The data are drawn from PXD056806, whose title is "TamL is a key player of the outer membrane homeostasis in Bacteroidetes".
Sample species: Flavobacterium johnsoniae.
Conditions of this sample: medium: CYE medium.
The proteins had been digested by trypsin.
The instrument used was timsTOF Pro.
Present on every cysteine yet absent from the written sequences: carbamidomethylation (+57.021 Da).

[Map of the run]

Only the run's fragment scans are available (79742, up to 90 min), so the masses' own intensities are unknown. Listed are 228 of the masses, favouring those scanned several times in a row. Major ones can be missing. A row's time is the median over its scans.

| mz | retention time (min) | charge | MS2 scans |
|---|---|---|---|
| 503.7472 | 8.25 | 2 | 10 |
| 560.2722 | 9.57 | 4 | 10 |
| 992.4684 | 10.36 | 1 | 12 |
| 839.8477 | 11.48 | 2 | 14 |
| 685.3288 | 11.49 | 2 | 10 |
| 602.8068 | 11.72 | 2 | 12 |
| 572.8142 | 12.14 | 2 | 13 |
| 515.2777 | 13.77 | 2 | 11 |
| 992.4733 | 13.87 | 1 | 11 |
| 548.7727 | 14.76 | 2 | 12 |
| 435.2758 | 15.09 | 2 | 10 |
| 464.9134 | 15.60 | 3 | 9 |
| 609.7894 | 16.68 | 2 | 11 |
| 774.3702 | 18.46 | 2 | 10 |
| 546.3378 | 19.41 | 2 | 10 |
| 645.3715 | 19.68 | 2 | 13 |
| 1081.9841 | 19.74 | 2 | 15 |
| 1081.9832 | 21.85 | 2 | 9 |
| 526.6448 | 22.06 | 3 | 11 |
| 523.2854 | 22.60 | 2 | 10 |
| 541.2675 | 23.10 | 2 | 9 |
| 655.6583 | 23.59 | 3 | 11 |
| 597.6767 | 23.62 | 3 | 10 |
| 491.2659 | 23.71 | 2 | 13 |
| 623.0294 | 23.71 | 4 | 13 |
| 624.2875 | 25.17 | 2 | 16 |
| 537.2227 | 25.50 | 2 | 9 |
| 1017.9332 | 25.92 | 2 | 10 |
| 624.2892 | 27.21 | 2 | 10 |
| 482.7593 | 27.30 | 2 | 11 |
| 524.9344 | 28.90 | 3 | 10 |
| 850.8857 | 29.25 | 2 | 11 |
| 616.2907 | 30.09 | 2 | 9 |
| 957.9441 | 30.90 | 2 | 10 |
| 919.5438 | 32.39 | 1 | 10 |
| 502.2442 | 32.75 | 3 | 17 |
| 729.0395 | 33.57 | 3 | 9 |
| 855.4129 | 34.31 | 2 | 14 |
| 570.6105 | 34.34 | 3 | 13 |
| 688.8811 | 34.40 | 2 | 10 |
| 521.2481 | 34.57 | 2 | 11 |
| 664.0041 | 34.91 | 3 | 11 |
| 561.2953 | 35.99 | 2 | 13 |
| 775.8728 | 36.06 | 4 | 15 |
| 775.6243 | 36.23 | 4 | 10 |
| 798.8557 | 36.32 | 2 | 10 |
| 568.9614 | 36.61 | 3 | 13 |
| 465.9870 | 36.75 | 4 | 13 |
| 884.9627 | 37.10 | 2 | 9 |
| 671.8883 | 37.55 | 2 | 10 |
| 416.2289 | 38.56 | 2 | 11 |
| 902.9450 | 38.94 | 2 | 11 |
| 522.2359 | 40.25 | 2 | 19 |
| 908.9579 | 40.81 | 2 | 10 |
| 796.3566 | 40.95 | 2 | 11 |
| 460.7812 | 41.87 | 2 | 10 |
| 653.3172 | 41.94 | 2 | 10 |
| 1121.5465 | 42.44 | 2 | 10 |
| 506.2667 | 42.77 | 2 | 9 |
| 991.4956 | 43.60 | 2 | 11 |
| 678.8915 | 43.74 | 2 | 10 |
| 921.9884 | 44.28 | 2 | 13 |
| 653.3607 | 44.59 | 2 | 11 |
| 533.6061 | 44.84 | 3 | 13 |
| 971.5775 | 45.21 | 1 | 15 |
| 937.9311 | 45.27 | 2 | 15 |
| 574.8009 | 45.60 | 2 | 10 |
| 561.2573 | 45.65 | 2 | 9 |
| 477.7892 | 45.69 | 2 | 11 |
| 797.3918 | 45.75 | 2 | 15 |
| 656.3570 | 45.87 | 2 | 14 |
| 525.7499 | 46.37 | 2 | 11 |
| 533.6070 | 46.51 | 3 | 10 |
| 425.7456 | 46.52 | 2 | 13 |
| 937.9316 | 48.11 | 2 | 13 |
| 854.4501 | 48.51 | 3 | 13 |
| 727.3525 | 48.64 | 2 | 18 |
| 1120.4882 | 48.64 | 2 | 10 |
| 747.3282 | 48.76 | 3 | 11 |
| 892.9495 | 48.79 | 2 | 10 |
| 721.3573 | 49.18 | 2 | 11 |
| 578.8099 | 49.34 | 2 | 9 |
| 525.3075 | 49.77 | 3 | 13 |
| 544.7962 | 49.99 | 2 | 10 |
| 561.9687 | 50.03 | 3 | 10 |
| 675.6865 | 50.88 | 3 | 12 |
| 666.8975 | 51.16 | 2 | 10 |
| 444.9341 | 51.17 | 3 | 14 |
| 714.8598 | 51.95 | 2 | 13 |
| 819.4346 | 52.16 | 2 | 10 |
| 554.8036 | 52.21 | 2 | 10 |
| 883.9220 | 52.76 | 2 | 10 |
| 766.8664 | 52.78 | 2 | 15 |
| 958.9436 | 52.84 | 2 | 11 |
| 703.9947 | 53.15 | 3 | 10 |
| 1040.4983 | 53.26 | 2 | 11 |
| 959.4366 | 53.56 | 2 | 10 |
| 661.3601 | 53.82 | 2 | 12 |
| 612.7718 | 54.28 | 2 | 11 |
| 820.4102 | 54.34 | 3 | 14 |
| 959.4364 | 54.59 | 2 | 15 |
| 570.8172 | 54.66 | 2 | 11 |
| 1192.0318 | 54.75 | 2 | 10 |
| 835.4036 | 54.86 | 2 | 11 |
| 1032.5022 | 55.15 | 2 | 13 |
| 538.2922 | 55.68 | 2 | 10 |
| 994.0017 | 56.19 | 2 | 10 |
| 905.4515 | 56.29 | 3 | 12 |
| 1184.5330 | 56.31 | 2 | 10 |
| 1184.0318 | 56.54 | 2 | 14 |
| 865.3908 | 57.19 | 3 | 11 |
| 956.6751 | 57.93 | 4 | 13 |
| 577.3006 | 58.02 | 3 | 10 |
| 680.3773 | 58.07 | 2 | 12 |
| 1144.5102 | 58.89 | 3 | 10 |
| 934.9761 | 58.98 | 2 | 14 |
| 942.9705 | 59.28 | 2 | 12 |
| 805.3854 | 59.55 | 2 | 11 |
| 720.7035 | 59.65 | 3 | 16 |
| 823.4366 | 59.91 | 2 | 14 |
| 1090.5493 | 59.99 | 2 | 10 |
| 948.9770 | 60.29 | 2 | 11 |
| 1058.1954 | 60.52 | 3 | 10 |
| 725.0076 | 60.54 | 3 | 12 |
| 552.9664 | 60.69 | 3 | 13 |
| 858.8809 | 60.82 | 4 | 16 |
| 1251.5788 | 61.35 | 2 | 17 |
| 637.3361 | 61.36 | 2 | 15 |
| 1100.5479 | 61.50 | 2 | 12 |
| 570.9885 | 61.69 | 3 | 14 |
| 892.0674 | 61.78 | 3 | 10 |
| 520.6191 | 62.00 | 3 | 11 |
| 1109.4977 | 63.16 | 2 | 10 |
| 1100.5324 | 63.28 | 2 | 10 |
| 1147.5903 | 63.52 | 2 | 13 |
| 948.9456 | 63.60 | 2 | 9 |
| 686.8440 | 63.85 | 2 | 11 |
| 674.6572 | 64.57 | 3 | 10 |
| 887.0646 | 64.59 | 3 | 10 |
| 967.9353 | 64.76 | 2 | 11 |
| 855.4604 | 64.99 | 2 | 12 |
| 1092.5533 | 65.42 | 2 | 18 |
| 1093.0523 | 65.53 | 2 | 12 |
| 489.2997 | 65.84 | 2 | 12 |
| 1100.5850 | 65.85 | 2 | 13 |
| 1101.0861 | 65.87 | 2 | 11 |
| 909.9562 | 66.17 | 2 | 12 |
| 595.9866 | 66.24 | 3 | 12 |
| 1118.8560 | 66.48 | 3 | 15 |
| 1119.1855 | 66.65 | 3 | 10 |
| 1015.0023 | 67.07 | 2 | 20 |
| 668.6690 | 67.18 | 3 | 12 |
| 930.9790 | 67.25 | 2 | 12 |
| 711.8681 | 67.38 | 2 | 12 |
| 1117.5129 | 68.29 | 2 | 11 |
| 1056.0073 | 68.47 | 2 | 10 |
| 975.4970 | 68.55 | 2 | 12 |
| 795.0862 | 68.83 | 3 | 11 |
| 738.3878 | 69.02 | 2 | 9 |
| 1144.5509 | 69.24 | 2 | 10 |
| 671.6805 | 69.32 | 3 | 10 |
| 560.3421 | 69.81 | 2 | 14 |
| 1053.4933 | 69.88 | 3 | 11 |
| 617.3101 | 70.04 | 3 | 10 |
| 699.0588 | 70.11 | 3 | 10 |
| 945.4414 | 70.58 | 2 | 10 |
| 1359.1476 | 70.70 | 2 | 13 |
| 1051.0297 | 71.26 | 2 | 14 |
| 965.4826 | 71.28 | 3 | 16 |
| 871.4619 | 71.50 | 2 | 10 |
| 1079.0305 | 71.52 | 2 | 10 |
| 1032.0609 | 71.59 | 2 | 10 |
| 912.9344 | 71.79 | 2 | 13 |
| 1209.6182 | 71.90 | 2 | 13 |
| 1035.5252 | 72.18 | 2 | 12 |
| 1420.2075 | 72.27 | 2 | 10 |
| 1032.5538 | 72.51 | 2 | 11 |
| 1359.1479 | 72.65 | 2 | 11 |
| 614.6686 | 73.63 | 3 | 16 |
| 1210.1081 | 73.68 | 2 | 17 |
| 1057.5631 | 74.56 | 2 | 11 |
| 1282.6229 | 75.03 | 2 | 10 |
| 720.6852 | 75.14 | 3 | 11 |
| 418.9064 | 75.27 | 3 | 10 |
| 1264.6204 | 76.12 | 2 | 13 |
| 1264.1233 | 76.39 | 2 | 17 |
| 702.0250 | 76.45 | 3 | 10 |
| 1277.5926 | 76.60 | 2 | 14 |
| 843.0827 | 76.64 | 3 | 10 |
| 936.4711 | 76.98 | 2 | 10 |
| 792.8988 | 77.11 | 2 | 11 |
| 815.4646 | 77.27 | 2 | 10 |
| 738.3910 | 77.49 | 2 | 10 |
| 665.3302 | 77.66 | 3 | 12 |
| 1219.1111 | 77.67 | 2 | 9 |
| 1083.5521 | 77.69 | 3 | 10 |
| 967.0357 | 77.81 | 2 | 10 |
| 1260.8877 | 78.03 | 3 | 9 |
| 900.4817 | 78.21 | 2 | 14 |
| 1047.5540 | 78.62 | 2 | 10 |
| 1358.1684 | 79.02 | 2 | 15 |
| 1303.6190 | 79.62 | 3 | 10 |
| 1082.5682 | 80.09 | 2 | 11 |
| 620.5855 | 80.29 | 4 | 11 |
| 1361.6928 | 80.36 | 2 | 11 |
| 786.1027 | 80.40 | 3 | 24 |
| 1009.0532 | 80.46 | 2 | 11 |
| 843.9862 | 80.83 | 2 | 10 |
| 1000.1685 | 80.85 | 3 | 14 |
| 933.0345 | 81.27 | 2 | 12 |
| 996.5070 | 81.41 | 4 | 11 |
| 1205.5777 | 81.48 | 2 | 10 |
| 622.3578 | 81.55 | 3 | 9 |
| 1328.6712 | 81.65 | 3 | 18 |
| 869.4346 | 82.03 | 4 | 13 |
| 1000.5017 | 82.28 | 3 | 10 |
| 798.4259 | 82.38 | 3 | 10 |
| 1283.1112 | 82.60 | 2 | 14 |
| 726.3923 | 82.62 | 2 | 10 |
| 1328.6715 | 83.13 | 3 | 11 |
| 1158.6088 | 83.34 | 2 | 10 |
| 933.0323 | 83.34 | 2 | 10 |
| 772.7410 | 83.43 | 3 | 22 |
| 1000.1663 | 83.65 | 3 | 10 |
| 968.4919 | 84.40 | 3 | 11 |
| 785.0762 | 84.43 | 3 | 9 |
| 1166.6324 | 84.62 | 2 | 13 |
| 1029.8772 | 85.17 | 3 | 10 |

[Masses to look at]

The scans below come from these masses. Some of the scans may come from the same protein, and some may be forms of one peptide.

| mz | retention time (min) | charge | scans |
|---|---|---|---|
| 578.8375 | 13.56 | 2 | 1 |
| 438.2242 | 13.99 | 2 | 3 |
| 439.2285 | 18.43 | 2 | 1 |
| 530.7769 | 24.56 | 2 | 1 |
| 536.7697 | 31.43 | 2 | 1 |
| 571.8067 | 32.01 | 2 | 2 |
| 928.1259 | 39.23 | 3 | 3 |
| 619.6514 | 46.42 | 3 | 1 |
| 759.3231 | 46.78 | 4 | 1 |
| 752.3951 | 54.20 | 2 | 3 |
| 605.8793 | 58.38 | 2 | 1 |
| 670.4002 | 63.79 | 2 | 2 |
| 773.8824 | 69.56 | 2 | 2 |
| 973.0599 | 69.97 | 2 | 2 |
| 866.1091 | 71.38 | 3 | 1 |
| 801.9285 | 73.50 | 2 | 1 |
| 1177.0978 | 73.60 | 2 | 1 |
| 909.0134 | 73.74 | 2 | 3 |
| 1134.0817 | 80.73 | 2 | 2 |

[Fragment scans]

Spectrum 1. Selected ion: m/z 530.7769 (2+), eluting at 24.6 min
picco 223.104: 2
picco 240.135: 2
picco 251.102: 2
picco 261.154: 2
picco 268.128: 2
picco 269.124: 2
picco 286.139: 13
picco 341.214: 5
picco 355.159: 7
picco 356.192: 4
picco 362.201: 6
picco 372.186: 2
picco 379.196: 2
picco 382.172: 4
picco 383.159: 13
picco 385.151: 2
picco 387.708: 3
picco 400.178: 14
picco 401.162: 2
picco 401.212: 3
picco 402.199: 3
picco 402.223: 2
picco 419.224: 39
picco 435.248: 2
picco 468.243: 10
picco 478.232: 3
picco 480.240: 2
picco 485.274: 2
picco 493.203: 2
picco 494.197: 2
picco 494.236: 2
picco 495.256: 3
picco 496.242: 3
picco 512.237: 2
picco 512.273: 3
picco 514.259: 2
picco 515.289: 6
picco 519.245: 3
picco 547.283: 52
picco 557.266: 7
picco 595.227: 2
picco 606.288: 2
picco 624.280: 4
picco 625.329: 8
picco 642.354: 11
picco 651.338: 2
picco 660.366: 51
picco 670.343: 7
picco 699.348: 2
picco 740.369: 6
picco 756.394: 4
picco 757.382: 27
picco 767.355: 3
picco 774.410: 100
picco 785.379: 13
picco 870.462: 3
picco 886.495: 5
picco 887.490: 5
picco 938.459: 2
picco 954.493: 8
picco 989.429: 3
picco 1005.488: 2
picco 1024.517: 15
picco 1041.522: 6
Likeliest peptide: no confident match
Part of the spectrum fits: DGLNLQGTNK/2 at m/z 530.27, with y2 261.154, b3 286.139, y3 362.201, y4 419.224, y5 547.283, y6 660.366, y7 774.410, y8 887.490

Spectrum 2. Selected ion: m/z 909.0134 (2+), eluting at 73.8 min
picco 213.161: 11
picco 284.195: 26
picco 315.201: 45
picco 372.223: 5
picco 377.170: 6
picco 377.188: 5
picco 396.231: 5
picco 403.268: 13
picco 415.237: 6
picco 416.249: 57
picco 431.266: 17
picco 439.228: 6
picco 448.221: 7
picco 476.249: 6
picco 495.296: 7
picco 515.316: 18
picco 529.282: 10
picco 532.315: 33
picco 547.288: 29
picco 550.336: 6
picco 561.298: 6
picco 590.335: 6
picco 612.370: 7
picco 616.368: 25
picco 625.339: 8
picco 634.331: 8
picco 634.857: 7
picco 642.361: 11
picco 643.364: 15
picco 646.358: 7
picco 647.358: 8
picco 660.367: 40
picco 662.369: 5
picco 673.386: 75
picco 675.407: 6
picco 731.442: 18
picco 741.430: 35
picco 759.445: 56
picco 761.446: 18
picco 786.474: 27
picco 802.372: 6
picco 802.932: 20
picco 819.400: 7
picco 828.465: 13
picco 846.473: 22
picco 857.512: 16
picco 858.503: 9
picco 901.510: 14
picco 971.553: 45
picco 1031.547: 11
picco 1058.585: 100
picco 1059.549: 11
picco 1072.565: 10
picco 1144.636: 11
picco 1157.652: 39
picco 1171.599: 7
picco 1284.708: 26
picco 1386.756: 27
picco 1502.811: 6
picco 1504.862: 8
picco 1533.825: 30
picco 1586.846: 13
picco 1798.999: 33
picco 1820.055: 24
Likeliest peptide: LVAFTQVSNALGTVTPAK
Probability: 99%
Next best: -
Protein: cysteine desulfurase (Fjoh_4655, A5FAW9)
Annotated peaks:
213.161 → b2
284.195 → b3
315.201 → y3
403.268 → a4
416.249 → y4
431.266 → b4
448.221 → int AFTQ
476.249 → int FTQV
515.316 → y5
532.315 → b5
616.368 → y6
634.857 → y13-NH3 2+
642.361 → b6-H2O
643.364 → y13 2+
660.367 → b6
673.386 → y7
731.442 → a7
741.430 → b7-H2O
759.445 → b7
786.474 → y8
802.932 → y16 2+
828.465 → b8-H2O
846.473 → b8
857.512 → y9
971.553 → y10
1031.547 → b10
1058.585 → y11
1144.636 → b11
1157.652 → y12
1284.708 → b13-H2O
1386.756 → y14
1502.811 → b15
1533.825 → y15
1586.846 → y16-H2O

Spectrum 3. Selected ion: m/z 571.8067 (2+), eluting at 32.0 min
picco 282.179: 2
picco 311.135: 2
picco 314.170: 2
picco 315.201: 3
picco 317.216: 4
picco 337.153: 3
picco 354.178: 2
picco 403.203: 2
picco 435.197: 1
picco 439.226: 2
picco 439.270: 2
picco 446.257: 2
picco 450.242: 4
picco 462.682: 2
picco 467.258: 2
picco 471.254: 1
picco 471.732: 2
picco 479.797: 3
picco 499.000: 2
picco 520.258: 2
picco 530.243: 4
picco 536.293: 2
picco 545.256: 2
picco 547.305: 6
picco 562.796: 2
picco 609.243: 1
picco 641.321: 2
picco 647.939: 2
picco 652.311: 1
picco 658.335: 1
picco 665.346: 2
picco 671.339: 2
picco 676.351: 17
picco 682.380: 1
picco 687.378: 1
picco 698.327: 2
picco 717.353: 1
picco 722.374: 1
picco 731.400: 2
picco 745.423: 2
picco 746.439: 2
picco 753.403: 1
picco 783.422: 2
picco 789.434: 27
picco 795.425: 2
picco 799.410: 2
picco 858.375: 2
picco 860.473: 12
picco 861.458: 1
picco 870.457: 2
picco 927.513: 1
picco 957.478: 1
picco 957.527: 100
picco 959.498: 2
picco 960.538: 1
Likeliest peptide: ANPALETEGLK
Probability: 99%
Next best: -
Protein: NLP/P60 protein peptidase family C40 (Fjoh_1954, A5FIH4)
Annotated peaks:
282.179 → int PAL
314.170 → int ALE
317.216 → y3
337.153 → b4-NH3
354.178 → b4
446.257 → y4
450.242 → b5-NH3
467.258 → b5
536.293 → y10 2+
547.305 → y5
562.796 → p-H2O 2+
658.335 → y6-H2O
676.351 → y6
789.434 → y7
860.473 → y8
957.527 → y9

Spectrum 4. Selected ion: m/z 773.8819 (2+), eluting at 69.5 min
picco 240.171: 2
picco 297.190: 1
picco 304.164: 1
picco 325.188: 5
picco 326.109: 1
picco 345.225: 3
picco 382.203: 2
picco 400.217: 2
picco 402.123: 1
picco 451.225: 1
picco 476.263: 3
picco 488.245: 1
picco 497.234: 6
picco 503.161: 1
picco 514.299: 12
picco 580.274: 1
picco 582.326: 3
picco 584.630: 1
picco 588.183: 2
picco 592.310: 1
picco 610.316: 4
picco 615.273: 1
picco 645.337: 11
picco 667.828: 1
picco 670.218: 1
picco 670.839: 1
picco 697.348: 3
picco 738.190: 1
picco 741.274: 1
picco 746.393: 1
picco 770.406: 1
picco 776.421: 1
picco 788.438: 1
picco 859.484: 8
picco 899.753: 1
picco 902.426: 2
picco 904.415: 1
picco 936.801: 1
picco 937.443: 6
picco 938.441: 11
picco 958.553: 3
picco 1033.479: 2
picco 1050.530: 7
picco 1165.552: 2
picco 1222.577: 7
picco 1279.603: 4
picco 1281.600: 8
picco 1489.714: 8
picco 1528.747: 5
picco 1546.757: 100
Likeliest peptide: GPIGGDLYEMPLER
Probability: 99%
Next best: -
Protein: ATP synthase subunit alpha (atpA, A5FL34)
Annotated peaks:
240.171 → a3
297.190 → a4
304.164 → y2
325.188 → b4
382.203 → b5
400.217 → y3-NH3
497.234 → b6
514.299 → y4
582.326 → a7
592.310 → b7-H2O
610.316 → b7
645.337 → y5
902.426 → b9
937.443 → y7
1033.479 → b10
1050.530 → y8
1165.552 → y9
1222.577 → y10
1279.603 → y11
1489.714 → y13
1546.757 → p
Another precursor seems to contribute: GDDEGNVAAQLMGIR/2 at m/z 773.36, with y3 345.225, y4 476.263, y8 859.484, y9 958.553

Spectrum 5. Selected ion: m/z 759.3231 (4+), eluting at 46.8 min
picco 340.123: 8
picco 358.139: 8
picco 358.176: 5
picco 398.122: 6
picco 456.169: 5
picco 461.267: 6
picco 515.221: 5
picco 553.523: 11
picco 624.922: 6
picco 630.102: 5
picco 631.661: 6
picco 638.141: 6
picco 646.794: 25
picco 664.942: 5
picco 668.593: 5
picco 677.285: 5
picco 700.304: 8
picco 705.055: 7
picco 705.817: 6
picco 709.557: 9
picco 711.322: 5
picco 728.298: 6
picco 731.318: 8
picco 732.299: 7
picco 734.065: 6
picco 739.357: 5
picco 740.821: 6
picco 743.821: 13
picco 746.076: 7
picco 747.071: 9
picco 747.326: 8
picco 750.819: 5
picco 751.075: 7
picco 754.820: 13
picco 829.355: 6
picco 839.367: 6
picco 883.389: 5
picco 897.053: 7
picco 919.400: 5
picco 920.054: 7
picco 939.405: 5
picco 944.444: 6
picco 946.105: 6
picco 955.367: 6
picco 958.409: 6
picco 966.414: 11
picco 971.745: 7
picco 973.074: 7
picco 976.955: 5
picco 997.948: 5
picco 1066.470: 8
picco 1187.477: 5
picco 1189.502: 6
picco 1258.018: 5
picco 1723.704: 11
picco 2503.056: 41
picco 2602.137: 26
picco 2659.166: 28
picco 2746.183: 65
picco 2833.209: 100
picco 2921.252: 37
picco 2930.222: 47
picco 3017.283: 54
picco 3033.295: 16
Likeliest peptide: NSSSGVEENHDLNMNNPHN[Deamidated]GFYDSNLK
Probability: 50%
Next best: -
Protein: cysteine desulfurase (Fjoh_4655, A5FAW9), if the peptide is right
Annotated peaks:
358.139 → b4-H2O
461.267 → y4
646.794 → y11 2+
739.357 → y6
754.820 → p-H2O 4+
883.389 → y15 2+
2503.056 → y21
2602.137 → y22
2659.166 → y23
2746.183 → y24
2833.209 → y25

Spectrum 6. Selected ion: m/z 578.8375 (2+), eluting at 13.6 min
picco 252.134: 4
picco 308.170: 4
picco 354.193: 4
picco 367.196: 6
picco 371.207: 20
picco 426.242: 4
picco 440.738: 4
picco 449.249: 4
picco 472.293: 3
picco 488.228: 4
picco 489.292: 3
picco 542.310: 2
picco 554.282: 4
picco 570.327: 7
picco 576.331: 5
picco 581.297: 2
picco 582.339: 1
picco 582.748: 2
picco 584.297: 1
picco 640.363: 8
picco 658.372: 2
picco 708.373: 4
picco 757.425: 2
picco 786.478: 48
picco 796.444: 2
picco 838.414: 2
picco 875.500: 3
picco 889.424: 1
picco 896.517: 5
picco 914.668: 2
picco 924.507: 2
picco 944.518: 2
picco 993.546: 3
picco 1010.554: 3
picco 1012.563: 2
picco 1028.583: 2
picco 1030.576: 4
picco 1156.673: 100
Likeliest peptide: KNQPLSQTIK
Probability: 98%
Next best: -
Protein: Thioredoxin-like (SAMN05444388_1257, A0A1M5W811)
Annotated peaks:
371.207 → b3
440.738 → b8-NH3 2+
449.249 → b8 2+
570.327 → p-NH3 2+
576.331 → y5
786.478 → y7
796.444 → b7
896.517 → y8-H2O
993.546 → b9-NH3
1010.554 → b9
1028.583 → y9
1156.673 → p

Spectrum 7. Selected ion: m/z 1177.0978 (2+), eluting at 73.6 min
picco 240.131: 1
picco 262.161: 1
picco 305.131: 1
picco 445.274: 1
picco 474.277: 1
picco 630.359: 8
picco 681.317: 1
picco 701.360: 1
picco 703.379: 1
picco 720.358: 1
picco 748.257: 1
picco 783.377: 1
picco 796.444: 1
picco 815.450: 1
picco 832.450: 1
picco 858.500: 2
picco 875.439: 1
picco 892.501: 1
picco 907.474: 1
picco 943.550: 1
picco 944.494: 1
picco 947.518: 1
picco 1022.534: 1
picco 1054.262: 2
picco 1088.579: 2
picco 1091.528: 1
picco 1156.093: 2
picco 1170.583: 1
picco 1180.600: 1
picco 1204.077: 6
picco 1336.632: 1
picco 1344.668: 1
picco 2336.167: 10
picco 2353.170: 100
Likeliest peptide: ASVLSFNLQGYSNDQVGQALNK
Probability: 60%
Next best: -
Protein: cysteine desulfurase (Fjoh_4655, A5FAW9), if the peptide is right
Annotated peaks:
240.131 → b3-H2O
445.274 → y4
630.359 → y6
701.360 → b7-H2O
832.450 → b8
1180.600 → b11
1336.632 → y12
2353.170 → p

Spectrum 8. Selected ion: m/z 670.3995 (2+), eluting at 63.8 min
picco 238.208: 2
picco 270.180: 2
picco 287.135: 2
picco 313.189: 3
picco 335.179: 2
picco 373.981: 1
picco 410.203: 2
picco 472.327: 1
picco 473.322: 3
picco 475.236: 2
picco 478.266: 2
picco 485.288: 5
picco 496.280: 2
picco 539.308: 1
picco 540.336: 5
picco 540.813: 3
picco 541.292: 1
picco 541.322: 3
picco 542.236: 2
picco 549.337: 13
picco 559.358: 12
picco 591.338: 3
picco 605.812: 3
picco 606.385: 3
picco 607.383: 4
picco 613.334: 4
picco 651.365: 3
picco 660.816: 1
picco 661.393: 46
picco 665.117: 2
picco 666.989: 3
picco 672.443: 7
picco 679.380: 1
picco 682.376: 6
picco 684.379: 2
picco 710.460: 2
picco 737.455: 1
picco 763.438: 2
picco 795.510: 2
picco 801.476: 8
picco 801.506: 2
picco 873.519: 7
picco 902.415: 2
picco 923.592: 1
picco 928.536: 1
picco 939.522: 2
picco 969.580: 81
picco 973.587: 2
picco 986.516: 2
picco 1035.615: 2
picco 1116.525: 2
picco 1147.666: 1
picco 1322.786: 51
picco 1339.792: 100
Likeliest peptide: EIKPAEISAILR
Probability: 99%
Next best: -
Protein: ATP synthase subunit alpha (atpA, A5FL34)
Annotated peaks:
472.327 → y4
485.288 → y9 2+
539.308 → b5
540.336 → y10-H2O 2+
549.337 → y10 2+
559.358 → y5
661.393 → p-H2O 2+
672.443 → y6
763.438 → b7-H2O
801.476 → y7
939.522 → b9
969.580 → y9
1147.666 → b11-H2O
1339.792 → p

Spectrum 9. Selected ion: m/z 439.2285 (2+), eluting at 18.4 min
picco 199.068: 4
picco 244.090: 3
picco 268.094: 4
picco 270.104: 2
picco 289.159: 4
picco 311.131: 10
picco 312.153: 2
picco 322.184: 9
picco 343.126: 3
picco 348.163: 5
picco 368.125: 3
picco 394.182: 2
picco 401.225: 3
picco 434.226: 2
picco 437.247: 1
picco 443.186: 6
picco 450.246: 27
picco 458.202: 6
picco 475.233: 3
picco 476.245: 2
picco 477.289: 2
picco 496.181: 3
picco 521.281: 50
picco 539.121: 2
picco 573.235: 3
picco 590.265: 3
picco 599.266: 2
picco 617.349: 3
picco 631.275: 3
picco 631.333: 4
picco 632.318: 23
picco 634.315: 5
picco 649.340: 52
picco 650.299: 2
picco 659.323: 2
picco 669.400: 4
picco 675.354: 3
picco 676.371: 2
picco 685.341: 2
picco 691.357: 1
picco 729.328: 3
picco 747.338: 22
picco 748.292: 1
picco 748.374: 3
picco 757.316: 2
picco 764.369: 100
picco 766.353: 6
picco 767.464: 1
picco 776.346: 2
Likeliest peptide: LDQAQFR
Probability: 99%
Next best: -
Protein: ATP synthase subunit alpha (atpA, A5FL34)
Annotated peaks:
244.090 → int DQ
322.184 → y2
443.186 → int DQAQ
450.246 → y3
521.281 → y4
632.318 → y5-NH3
649.340 → y5
747.338 → y6-NH3
764.369 → y6

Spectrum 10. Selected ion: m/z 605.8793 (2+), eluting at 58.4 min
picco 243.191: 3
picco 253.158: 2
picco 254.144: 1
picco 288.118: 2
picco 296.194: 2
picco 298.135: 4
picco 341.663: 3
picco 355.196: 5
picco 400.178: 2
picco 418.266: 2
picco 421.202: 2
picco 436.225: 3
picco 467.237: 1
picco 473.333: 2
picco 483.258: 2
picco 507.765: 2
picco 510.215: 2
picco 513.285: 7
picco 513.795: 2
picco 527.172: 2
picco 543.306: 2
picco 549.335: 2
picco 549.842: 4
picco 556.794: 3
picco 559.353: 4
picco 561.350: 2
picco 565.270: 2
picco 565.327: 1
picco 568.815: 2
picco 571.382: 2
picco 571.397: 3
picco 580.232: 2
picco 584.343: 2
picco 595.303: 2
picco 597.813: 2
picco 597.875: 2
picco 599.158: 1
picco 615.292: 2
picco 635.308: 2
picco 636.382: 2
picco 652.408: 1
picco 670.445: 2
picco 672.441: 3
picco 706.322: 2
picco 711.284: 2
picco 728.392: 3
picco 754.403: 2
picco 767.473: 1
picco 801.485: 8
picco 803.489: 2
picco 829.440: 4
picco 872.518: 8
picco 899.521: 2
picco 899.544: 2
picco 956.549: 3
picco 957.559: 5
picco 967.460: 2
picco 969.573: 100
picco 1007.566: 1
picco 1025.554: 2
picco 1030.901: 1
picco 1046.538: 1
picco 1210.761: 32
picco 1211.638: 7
Compared with scan 8, the neutral mass is about 129.04 Da lighter. The peaks in common include that scan's y5, y6, y7, y9 and y10 2+.
Likeliest peptide: IKPAEISAILR
Probability: 99%
Next best: -
Protein: ATP synthase subunit alpha (atpA, A5FL34)
Annotated peaks:
549.335 → y10 2+
559.353 → y5
652.408 → b6
672.441 → y6
801.485 → y7
872.518 → y8
969.573 → y9

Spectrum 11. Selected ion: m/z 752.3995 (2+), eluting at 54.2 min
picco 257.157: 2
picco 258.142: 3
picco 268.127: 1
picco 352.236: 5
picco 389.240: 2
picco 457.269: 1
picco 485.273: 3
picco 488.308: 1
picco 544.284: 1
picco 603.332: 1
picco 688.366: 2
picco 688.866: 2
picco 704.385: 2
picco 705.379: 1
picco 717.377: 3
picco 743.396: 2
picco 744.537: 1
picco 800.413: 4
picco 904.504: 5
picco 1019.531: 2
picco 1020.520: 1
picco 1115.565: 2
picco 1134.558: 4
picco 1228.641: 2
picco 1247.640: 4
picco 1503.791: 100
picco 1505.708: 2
Likeliest peptide: AGKLDDSITDVIEK
Probability: 99%
Next best: -
Protein: ATP synthase subunit alpha (atpA, A5FL34)
Annotated peaks:
257.157 → b3
258.142 → y2-H2O
352.236 → b4-H2O
389.240 → y3
485.273 → b5
488.308 → y4
603.332 → y5
688.366 → y12 2+
688.866 → y12 2+ M+1
704.385 → y6
743.396 → p-H2O 2+
800.413 → b8
904.504 → y8
1019.531 → y9
1115.565 → b11
1134.558 → y10
1228.641 → b12
1247.640 → y11
1503.791 → p

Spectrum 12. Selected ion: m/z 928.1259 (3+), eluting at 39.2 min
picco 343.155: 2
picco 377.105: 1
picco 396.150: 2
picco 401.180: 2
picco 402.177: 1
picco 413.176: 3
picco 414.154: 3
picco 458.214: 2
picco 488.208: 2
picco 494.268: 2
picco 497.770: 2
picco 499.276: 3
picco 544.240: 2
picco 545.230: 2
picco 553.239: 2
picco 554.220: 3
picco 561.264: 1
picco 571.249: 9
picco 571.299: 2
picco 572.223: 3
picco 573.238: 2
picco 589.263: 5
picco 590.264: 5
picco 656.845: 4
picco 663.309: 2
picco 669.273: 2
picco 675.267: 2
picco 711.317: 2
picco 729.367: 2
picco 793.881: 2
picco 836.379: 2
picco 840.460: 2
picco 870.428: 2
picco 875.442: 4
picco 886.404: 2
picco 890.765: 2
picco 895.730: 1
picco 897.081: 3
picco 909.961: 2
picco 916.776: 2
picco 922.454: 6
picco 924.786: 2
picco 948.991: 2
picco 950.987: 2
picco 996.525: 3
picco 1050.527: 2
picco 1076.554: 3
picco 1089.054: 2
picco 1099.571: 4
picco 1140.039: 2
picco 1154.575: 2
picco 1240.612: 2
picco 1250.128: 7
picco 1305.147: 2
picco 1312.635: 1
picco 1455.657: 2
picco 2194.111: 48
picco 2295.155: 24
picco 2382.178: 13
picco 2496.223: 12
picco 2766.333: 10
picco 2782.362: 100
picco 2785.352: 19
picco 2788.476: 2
Likeliest peptide: SAQNSTPSIANNTSVNTTPGSHEVLQK
Probability: 90%
Next best: -
Protein: NLP/P60 protein peptidase family C40 (Fjoh_1954, A5FIH4)
Annotated peaks:
401.180 → b4
488.208 → b5
497.770 → y9 2+
561.264 → a6
571.249 → b6-H2O
572.223 → b6-NH3
589.263 → b6
669.273 → b7-NH3
840.460 → y7
875.442 → y25 3+
922.454 → p-NH3 3+
948.991 → y18 2+
996.525 → y19-H2O 2+
1089.054 → y21-NH3 2+
1312.635 → y25 2+
1455.657 → b15-NH3
2194.111 → y21
2295.155 → y22
2382.178 → y23
2496.223 → y24
2782.362 → p

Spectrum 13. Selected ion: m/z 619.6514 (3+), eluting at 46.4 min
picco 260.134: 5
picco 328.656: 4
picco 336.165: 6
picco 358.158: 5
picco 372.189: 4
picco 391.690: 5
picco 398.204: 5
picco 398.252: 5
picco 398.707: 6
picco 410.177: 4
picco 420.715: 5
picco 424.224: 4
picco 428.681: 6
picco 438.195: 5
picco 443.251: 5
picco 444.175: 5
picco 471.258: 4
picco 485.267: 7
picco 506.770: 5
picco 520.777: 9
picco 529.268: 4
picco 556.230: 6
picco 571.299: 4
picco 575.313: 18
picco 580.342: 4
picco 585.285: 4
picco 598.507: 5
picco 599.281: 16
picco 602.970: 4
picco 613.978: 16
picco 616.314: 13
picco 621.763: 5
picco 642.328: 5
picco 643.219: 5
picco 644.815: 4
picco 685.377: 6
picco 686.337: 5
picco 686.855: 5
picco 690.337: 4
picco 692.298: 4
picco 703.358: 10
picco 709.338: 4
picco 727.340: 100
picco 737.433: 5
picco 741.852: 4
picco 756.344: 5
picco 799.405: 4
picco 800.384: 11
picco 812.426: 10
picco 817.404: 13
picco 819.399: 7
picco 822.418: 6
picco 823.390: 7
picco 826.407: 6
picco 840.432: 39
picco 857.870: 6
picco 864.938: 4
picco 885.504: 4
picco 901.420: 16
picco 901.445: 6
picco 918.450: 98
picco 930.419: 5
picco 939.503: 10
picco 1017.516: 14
Likeliest peptide: unknown

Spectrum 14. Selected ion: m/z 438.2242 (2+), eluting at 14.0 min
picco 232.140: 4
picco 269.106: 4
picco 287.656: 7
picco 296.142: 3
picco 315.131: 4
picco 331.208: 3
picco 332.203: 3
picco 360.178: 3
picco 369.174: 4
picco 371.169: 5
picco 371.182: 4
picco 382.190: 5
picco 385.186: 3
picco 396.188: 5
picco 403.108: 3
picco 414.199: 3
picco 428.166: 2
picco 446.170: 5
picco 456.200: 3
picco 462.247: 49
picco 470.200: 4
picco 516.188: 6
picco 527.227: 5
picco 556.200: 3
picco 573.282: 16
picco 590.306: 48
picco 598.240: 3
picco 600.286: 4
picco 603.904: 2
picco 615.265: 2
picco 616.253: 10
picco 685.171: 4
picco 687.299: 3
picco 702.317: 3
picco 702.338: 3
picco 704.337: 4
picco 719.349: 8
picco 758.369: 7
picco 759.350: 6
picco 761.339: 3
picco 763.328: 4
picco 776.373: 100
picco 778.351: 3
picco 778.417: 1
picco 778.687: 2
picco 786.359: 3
Likeliest peptide: VGEQMVGR
Probability: 99%
Next best: -
Protein: ATP synthase subunit alpha (atpA, A5FL34)
Annotated peaks:
232.140 → y2
315.131 → int GEQ
331.208 → y3
360.178 → y6 2+
396.188 → b4-H2O
414.199 → b4
446.170 → int GEQM
462.247 → y4
527.227 → b5-H2O
573.282 → y5-NH3
590.306 → y5
702.317 → y6-NH3
719.349 → y6
759.350 → y7-NH3
776.373 → y7

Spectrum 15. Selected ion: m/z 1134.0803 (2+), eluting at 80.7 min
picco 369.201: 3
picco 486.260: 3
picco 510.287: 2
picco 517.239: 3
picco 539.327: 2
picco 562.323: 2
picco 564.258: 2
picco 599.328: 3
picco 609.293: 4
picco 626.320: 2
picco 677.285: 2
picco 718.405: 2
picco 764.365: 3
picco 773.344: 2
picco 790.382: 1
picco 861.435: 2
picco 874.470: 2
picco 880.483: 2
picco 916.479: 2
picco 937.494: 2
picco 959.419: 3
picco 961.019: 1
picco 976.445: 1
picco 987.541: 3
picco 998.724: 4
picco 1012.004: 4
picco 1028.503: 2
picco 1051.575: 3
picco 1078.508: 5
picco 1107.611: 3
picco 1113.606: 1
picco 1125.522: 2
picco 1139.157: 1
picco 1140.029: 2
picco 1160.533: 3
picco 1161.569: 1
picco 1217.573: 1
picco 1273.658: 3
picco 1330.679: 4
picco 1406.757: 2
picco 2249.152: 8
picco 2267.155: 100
Likeliest peptide: FEAGTGNIADAIGLGAAIDYVTK
Probability: 90%
Next best: -
Protein: cysteine desulfurase (Fjoh_4655, A5FAW9)
Annotated peaks:
510.287 → y4
677.285 → b7
773.344 → b8-NH3
790.382 → b8
880.483 → y8
937.494 → y9
959.419 → b10-NH3
976.445 → b10
1107.611 → y11
1217.573 → b13
1330.679 → b14
1406.757 → y14
2267.155 → p

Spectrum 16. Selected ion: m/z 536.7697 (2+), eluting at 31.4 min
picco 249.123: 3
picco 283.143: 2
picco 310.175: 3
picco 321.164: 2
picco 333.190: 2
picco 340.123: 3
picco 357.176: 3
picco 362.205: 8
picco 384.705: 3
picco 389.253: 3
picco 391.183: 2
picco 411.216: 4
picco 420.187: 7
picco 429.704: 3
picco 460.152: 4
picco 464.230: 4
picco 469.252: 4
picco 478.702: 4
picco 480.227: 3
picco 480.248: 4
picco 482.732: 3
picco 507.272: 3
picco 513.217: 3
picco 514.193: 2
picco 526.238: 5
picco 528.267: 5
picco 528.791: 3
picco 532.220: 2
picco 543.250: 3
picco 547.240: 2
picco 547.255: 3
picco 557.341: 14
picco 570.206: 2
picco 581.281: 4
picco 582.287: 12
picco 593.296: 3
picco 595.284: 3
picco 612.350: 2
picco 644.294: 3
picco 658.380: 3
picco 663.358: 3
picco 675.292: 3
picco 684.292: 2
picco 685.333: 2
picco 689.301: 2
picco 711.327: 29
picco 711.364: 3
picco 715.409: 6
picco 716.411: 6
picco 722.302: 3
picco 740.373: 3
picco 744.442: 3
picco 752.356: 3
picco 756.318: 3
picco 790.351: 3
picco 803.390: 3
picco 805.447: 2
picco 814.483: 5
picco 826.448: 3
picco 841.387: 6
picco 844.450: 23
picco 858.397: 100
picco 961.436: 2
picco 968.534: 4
Likeliest peptide: TIFENGTYK
Probability: 99%
Next best: -
Protein: Thioredoxin-like (SAMN05444388_1257, A0A1M5W811)
Annotated peaks:
310.175 → y2
362.205 → b3
411.216 → y3
429.704 → y7 2+
582.287 → y5
644.294 → b6-H2O
711.327 → y6
858.397 → y7

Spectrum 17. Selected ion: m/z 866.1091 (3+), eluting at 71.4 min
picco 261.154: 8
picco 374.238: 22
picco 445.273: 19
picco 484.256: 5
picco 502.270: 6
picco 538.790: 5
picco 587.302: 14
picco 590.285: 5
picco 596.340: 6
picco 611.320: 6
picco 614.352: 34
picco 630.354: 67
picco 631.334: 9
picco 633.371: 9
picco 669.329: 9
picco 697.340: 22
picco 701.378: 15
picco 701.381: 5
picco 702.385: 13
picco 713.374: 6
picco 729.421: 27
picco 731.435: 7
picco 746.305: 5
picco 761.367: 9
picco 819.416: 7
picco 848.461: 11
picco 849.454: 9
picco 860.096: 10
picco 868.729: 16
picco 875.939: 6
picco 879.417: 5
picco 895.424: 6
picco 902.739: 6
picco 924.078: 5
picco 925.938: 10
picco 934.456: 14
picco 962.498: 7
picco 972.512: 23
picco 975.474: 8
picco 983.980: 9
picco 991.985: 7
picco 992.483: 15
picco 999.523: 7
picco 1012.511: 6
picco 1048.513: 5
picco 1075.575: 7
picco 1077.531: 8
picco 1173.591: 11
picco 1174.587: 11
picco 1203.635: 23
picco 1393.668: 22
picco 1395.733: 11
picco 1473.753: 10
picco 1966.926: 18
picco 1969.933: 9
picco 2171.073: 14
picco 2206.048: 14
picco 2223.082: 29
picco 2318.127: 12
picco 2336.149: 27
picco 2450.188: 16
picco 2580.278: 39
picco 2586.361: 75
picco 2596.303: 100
Likeliest peptide: DKASVLSFNLQGYSNDQVGQALNK
Probability: 99%
Next best: -
Protein: cysteine desulfurase (Fjoh_4655, A5FAW9)
Annotated peaks:
261.154 → y2
374.238 → y3
445.273 → y4
587.302 → y11 2+
596.340 → b6-H2O
614.352 → b6
630.354 → y6
697.340 → y13 2+
701.381 → b7
729.421 → y7
761.367 → y14 2+
848.461 → b8
860.096 → p-H2O 3+
925.938 → b17-NH3 2+
934.456 → b17 2+
962.498 → b9
972.512 → y9
975.474 → b18-NH3 2+
983.980 → b18 2+
991.985 → y18 2+
992.483 → y18 2+ M+1
1048.513 → y19 2+
1075.575 → b10
1173.591 → y11
1174.587 → y11 M+1
1203.635 → b11
1393.668 → y13
1966.926 → b18
2206.048 → b21-NH3
2223.082 → b21
2318.127 → b22-H2O
2336.149 → b22
2450.188 → b23
2596.303 → p

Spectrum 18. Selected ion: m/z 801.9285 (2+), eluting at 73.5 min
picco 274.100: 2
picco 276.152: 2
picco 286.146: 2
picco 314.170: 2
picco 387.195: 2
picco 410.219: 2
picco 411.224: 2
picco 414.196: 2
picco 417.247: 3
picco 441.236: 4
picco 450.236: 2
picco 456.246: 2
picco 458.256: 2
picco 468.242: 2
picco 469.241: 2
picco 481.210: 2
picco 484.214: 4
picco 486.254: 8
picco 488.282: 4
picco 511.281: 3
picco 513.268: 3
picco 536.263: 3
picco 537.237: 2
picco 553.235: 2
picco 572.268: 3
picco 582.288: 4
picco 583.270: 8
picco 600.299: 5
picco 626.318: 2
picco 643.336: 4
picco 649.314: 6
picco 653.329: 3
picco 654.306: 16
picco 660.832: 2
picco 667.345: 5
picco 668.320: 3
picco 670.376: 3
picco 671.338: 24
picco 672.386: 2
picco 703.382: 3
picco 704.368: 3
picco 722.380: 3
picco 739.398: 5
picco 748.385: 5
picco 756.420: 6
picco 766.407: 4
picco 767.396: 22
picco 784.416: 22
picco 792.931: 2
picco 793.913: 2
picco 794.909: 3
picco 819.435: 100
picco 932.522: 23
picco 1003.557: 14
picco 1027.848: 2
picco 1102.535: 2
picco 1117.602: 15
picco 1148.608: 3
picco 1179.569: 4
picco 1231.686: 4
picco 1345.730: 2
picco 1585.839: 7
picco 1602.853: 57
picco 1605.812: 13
Likeliest peptide: no peptide assigned

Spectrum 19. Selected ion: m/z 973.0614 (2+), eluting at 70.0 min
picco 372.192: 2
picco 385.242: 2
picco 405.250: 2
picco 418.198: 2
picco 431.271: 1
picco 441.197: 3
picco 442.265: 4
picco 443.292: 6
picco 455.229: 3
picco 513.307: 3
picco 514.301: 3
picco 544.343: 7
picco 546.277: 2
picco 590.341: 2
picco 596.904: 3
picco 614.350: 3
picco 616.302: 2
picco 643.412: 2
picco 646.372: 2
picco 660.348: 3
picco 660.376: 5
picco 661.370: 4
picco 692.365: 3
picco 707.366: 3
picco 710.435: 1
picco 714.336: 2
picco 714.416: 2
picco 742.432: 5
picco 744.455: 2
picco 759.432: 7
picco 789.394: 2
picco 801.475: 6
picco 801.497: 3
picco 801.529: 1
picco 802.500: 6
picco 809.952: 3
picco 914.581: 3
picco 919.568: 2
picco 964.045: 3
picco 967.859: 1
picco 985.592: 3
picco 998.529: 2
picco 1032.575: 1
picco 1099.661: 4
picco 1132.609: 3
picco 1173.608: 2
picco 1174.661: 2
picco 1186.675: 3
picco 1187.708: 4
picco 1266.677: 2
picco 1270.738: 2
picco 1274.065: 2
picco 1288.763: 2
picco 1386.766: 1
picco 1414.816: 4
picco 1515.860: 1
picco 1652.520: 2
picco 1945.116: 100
Compared with scan 2, this peptide measures about 128.10 Da heavier. The peaks in common include scan 2's b4, b6 and b7. Shifted by that mass: scan 2's y3 to 443.292 (y4 here), y4 to 544.343 (y5 here), y5 to 643.412 (y6 here), y6 to 744.455 (y7 here), y7 to 801.475 (y8 here).
Likeliest peptide: LVAFTQVSNALGTVTPAKK
Probability: 99%
Next best: -
Protein: cysteine desulfurase (Fjoh_4655, A5FAW9)
Annotated peaks:
431.271 → b4
443.292 → y4
514.301 → b5-H2O
544.343 → y5
643.412 → y6
660.376 → b6
744.455 → y7
759.432 → b7
801.475 → y8
914.581 → y9
964.045 → p-H2O 2+
985.592 → y10
1099.661 → y11
1186.675 → y12
1945.116 → p

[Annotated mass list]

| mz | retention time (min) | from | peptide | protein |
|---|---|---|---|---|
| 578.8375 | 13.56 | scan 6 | KNQPLSQTIK | Thioredoxin-like (A0A1M5W811) |
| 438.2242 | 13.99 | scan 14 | VGEQMVGR | atpA |
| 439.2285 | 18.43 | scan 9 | LDQAQFR | atpA |
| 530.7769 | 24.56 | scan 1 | unassigned | - |
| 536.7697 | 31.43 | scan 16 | TIFENGTYK | Thioredoxin-like (A0A1M5W811) |
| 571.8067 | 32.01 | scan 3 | ANPALETEGLK | NLP/P60 protein peptidase family C40 (A5FIH4) |
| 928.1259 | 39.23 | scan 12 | SAQNSTPSIANNTSVNTTPGSHEVLQK | NLP/P60 protein peptidase family C40 (A5FIH4) |
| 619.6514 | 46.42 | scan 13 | unassigned | - |
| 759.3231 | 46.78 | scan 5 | NSSSGVEENHDLNMNNPHN[Deamidated]GFYDSNLK (uncertain) | cysteine desulfurase (A5FAW9), if the peptide is right |
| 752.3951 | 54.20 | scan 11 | AGKLDDSITDVIEK | atpA |
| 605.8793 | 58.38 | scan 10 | IKPAEISAILR | atpA |
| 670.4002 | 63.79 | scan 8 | EIKPAEISAILR | atpA |
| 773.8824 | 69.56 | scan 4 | GPIGGDLYEMPLER | atpA |
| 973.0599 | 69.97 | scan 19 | LVAFTQVSNALGTVTPAKK | cysteine desulfurase (A5FAW9) |
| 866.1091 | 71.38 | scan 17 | DKASVLSFNLQGYSNDQVGQALNK | cysteine desulfurase (A5FAW9) |
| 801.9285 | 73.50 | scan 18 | unassigned | - |
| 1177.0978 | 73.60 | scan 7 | ASVLSFNLQGYSNDQVGQALNK (uncertain) | cysteine desulfurase (A5FAW9), if the peptide is right |
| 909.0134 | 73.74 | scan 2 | LVAFTQVSNALGTVTPAK | cysteine desulfurase (A5FAW9) |
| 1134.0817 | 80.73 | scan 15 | FEAGTGNIADAIGLGAAIDYVTK | cysteine desulfurase (A5FAW9) |

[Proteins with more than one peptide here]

- Scans 2, 15, 17 and 19: 4 peptides of cysteine desulfurase (Fjoh_4655, A5FAW9). These scans cover residues 405-423, 511-533 and 568-591 of its 644 residues. Scans 5 and 7 may belong here too.
- Scans 3 and 12: 2 peptides of NLP/P60 protein peptidase family C40 (Fjoh_1954, A5FIH4). These scans cover residues 73-99 and 119-129 of its 384 residues.
- Scans 4, 8, 9, 10, 11 and 14: 6 peptides of ATP synthase subunit alpha (atpA, A5FL34). These scans cover residues 3-14, 100-107, 120-133, 409-415 and 502-515 of its 525 residues.
- Scans 6 and 16: 2 peptides of Thioredoxin-like (SAMN05444388_1257, A0A1M5W811). These scans cover residues 55-63 and 82-91 of its 146 residues.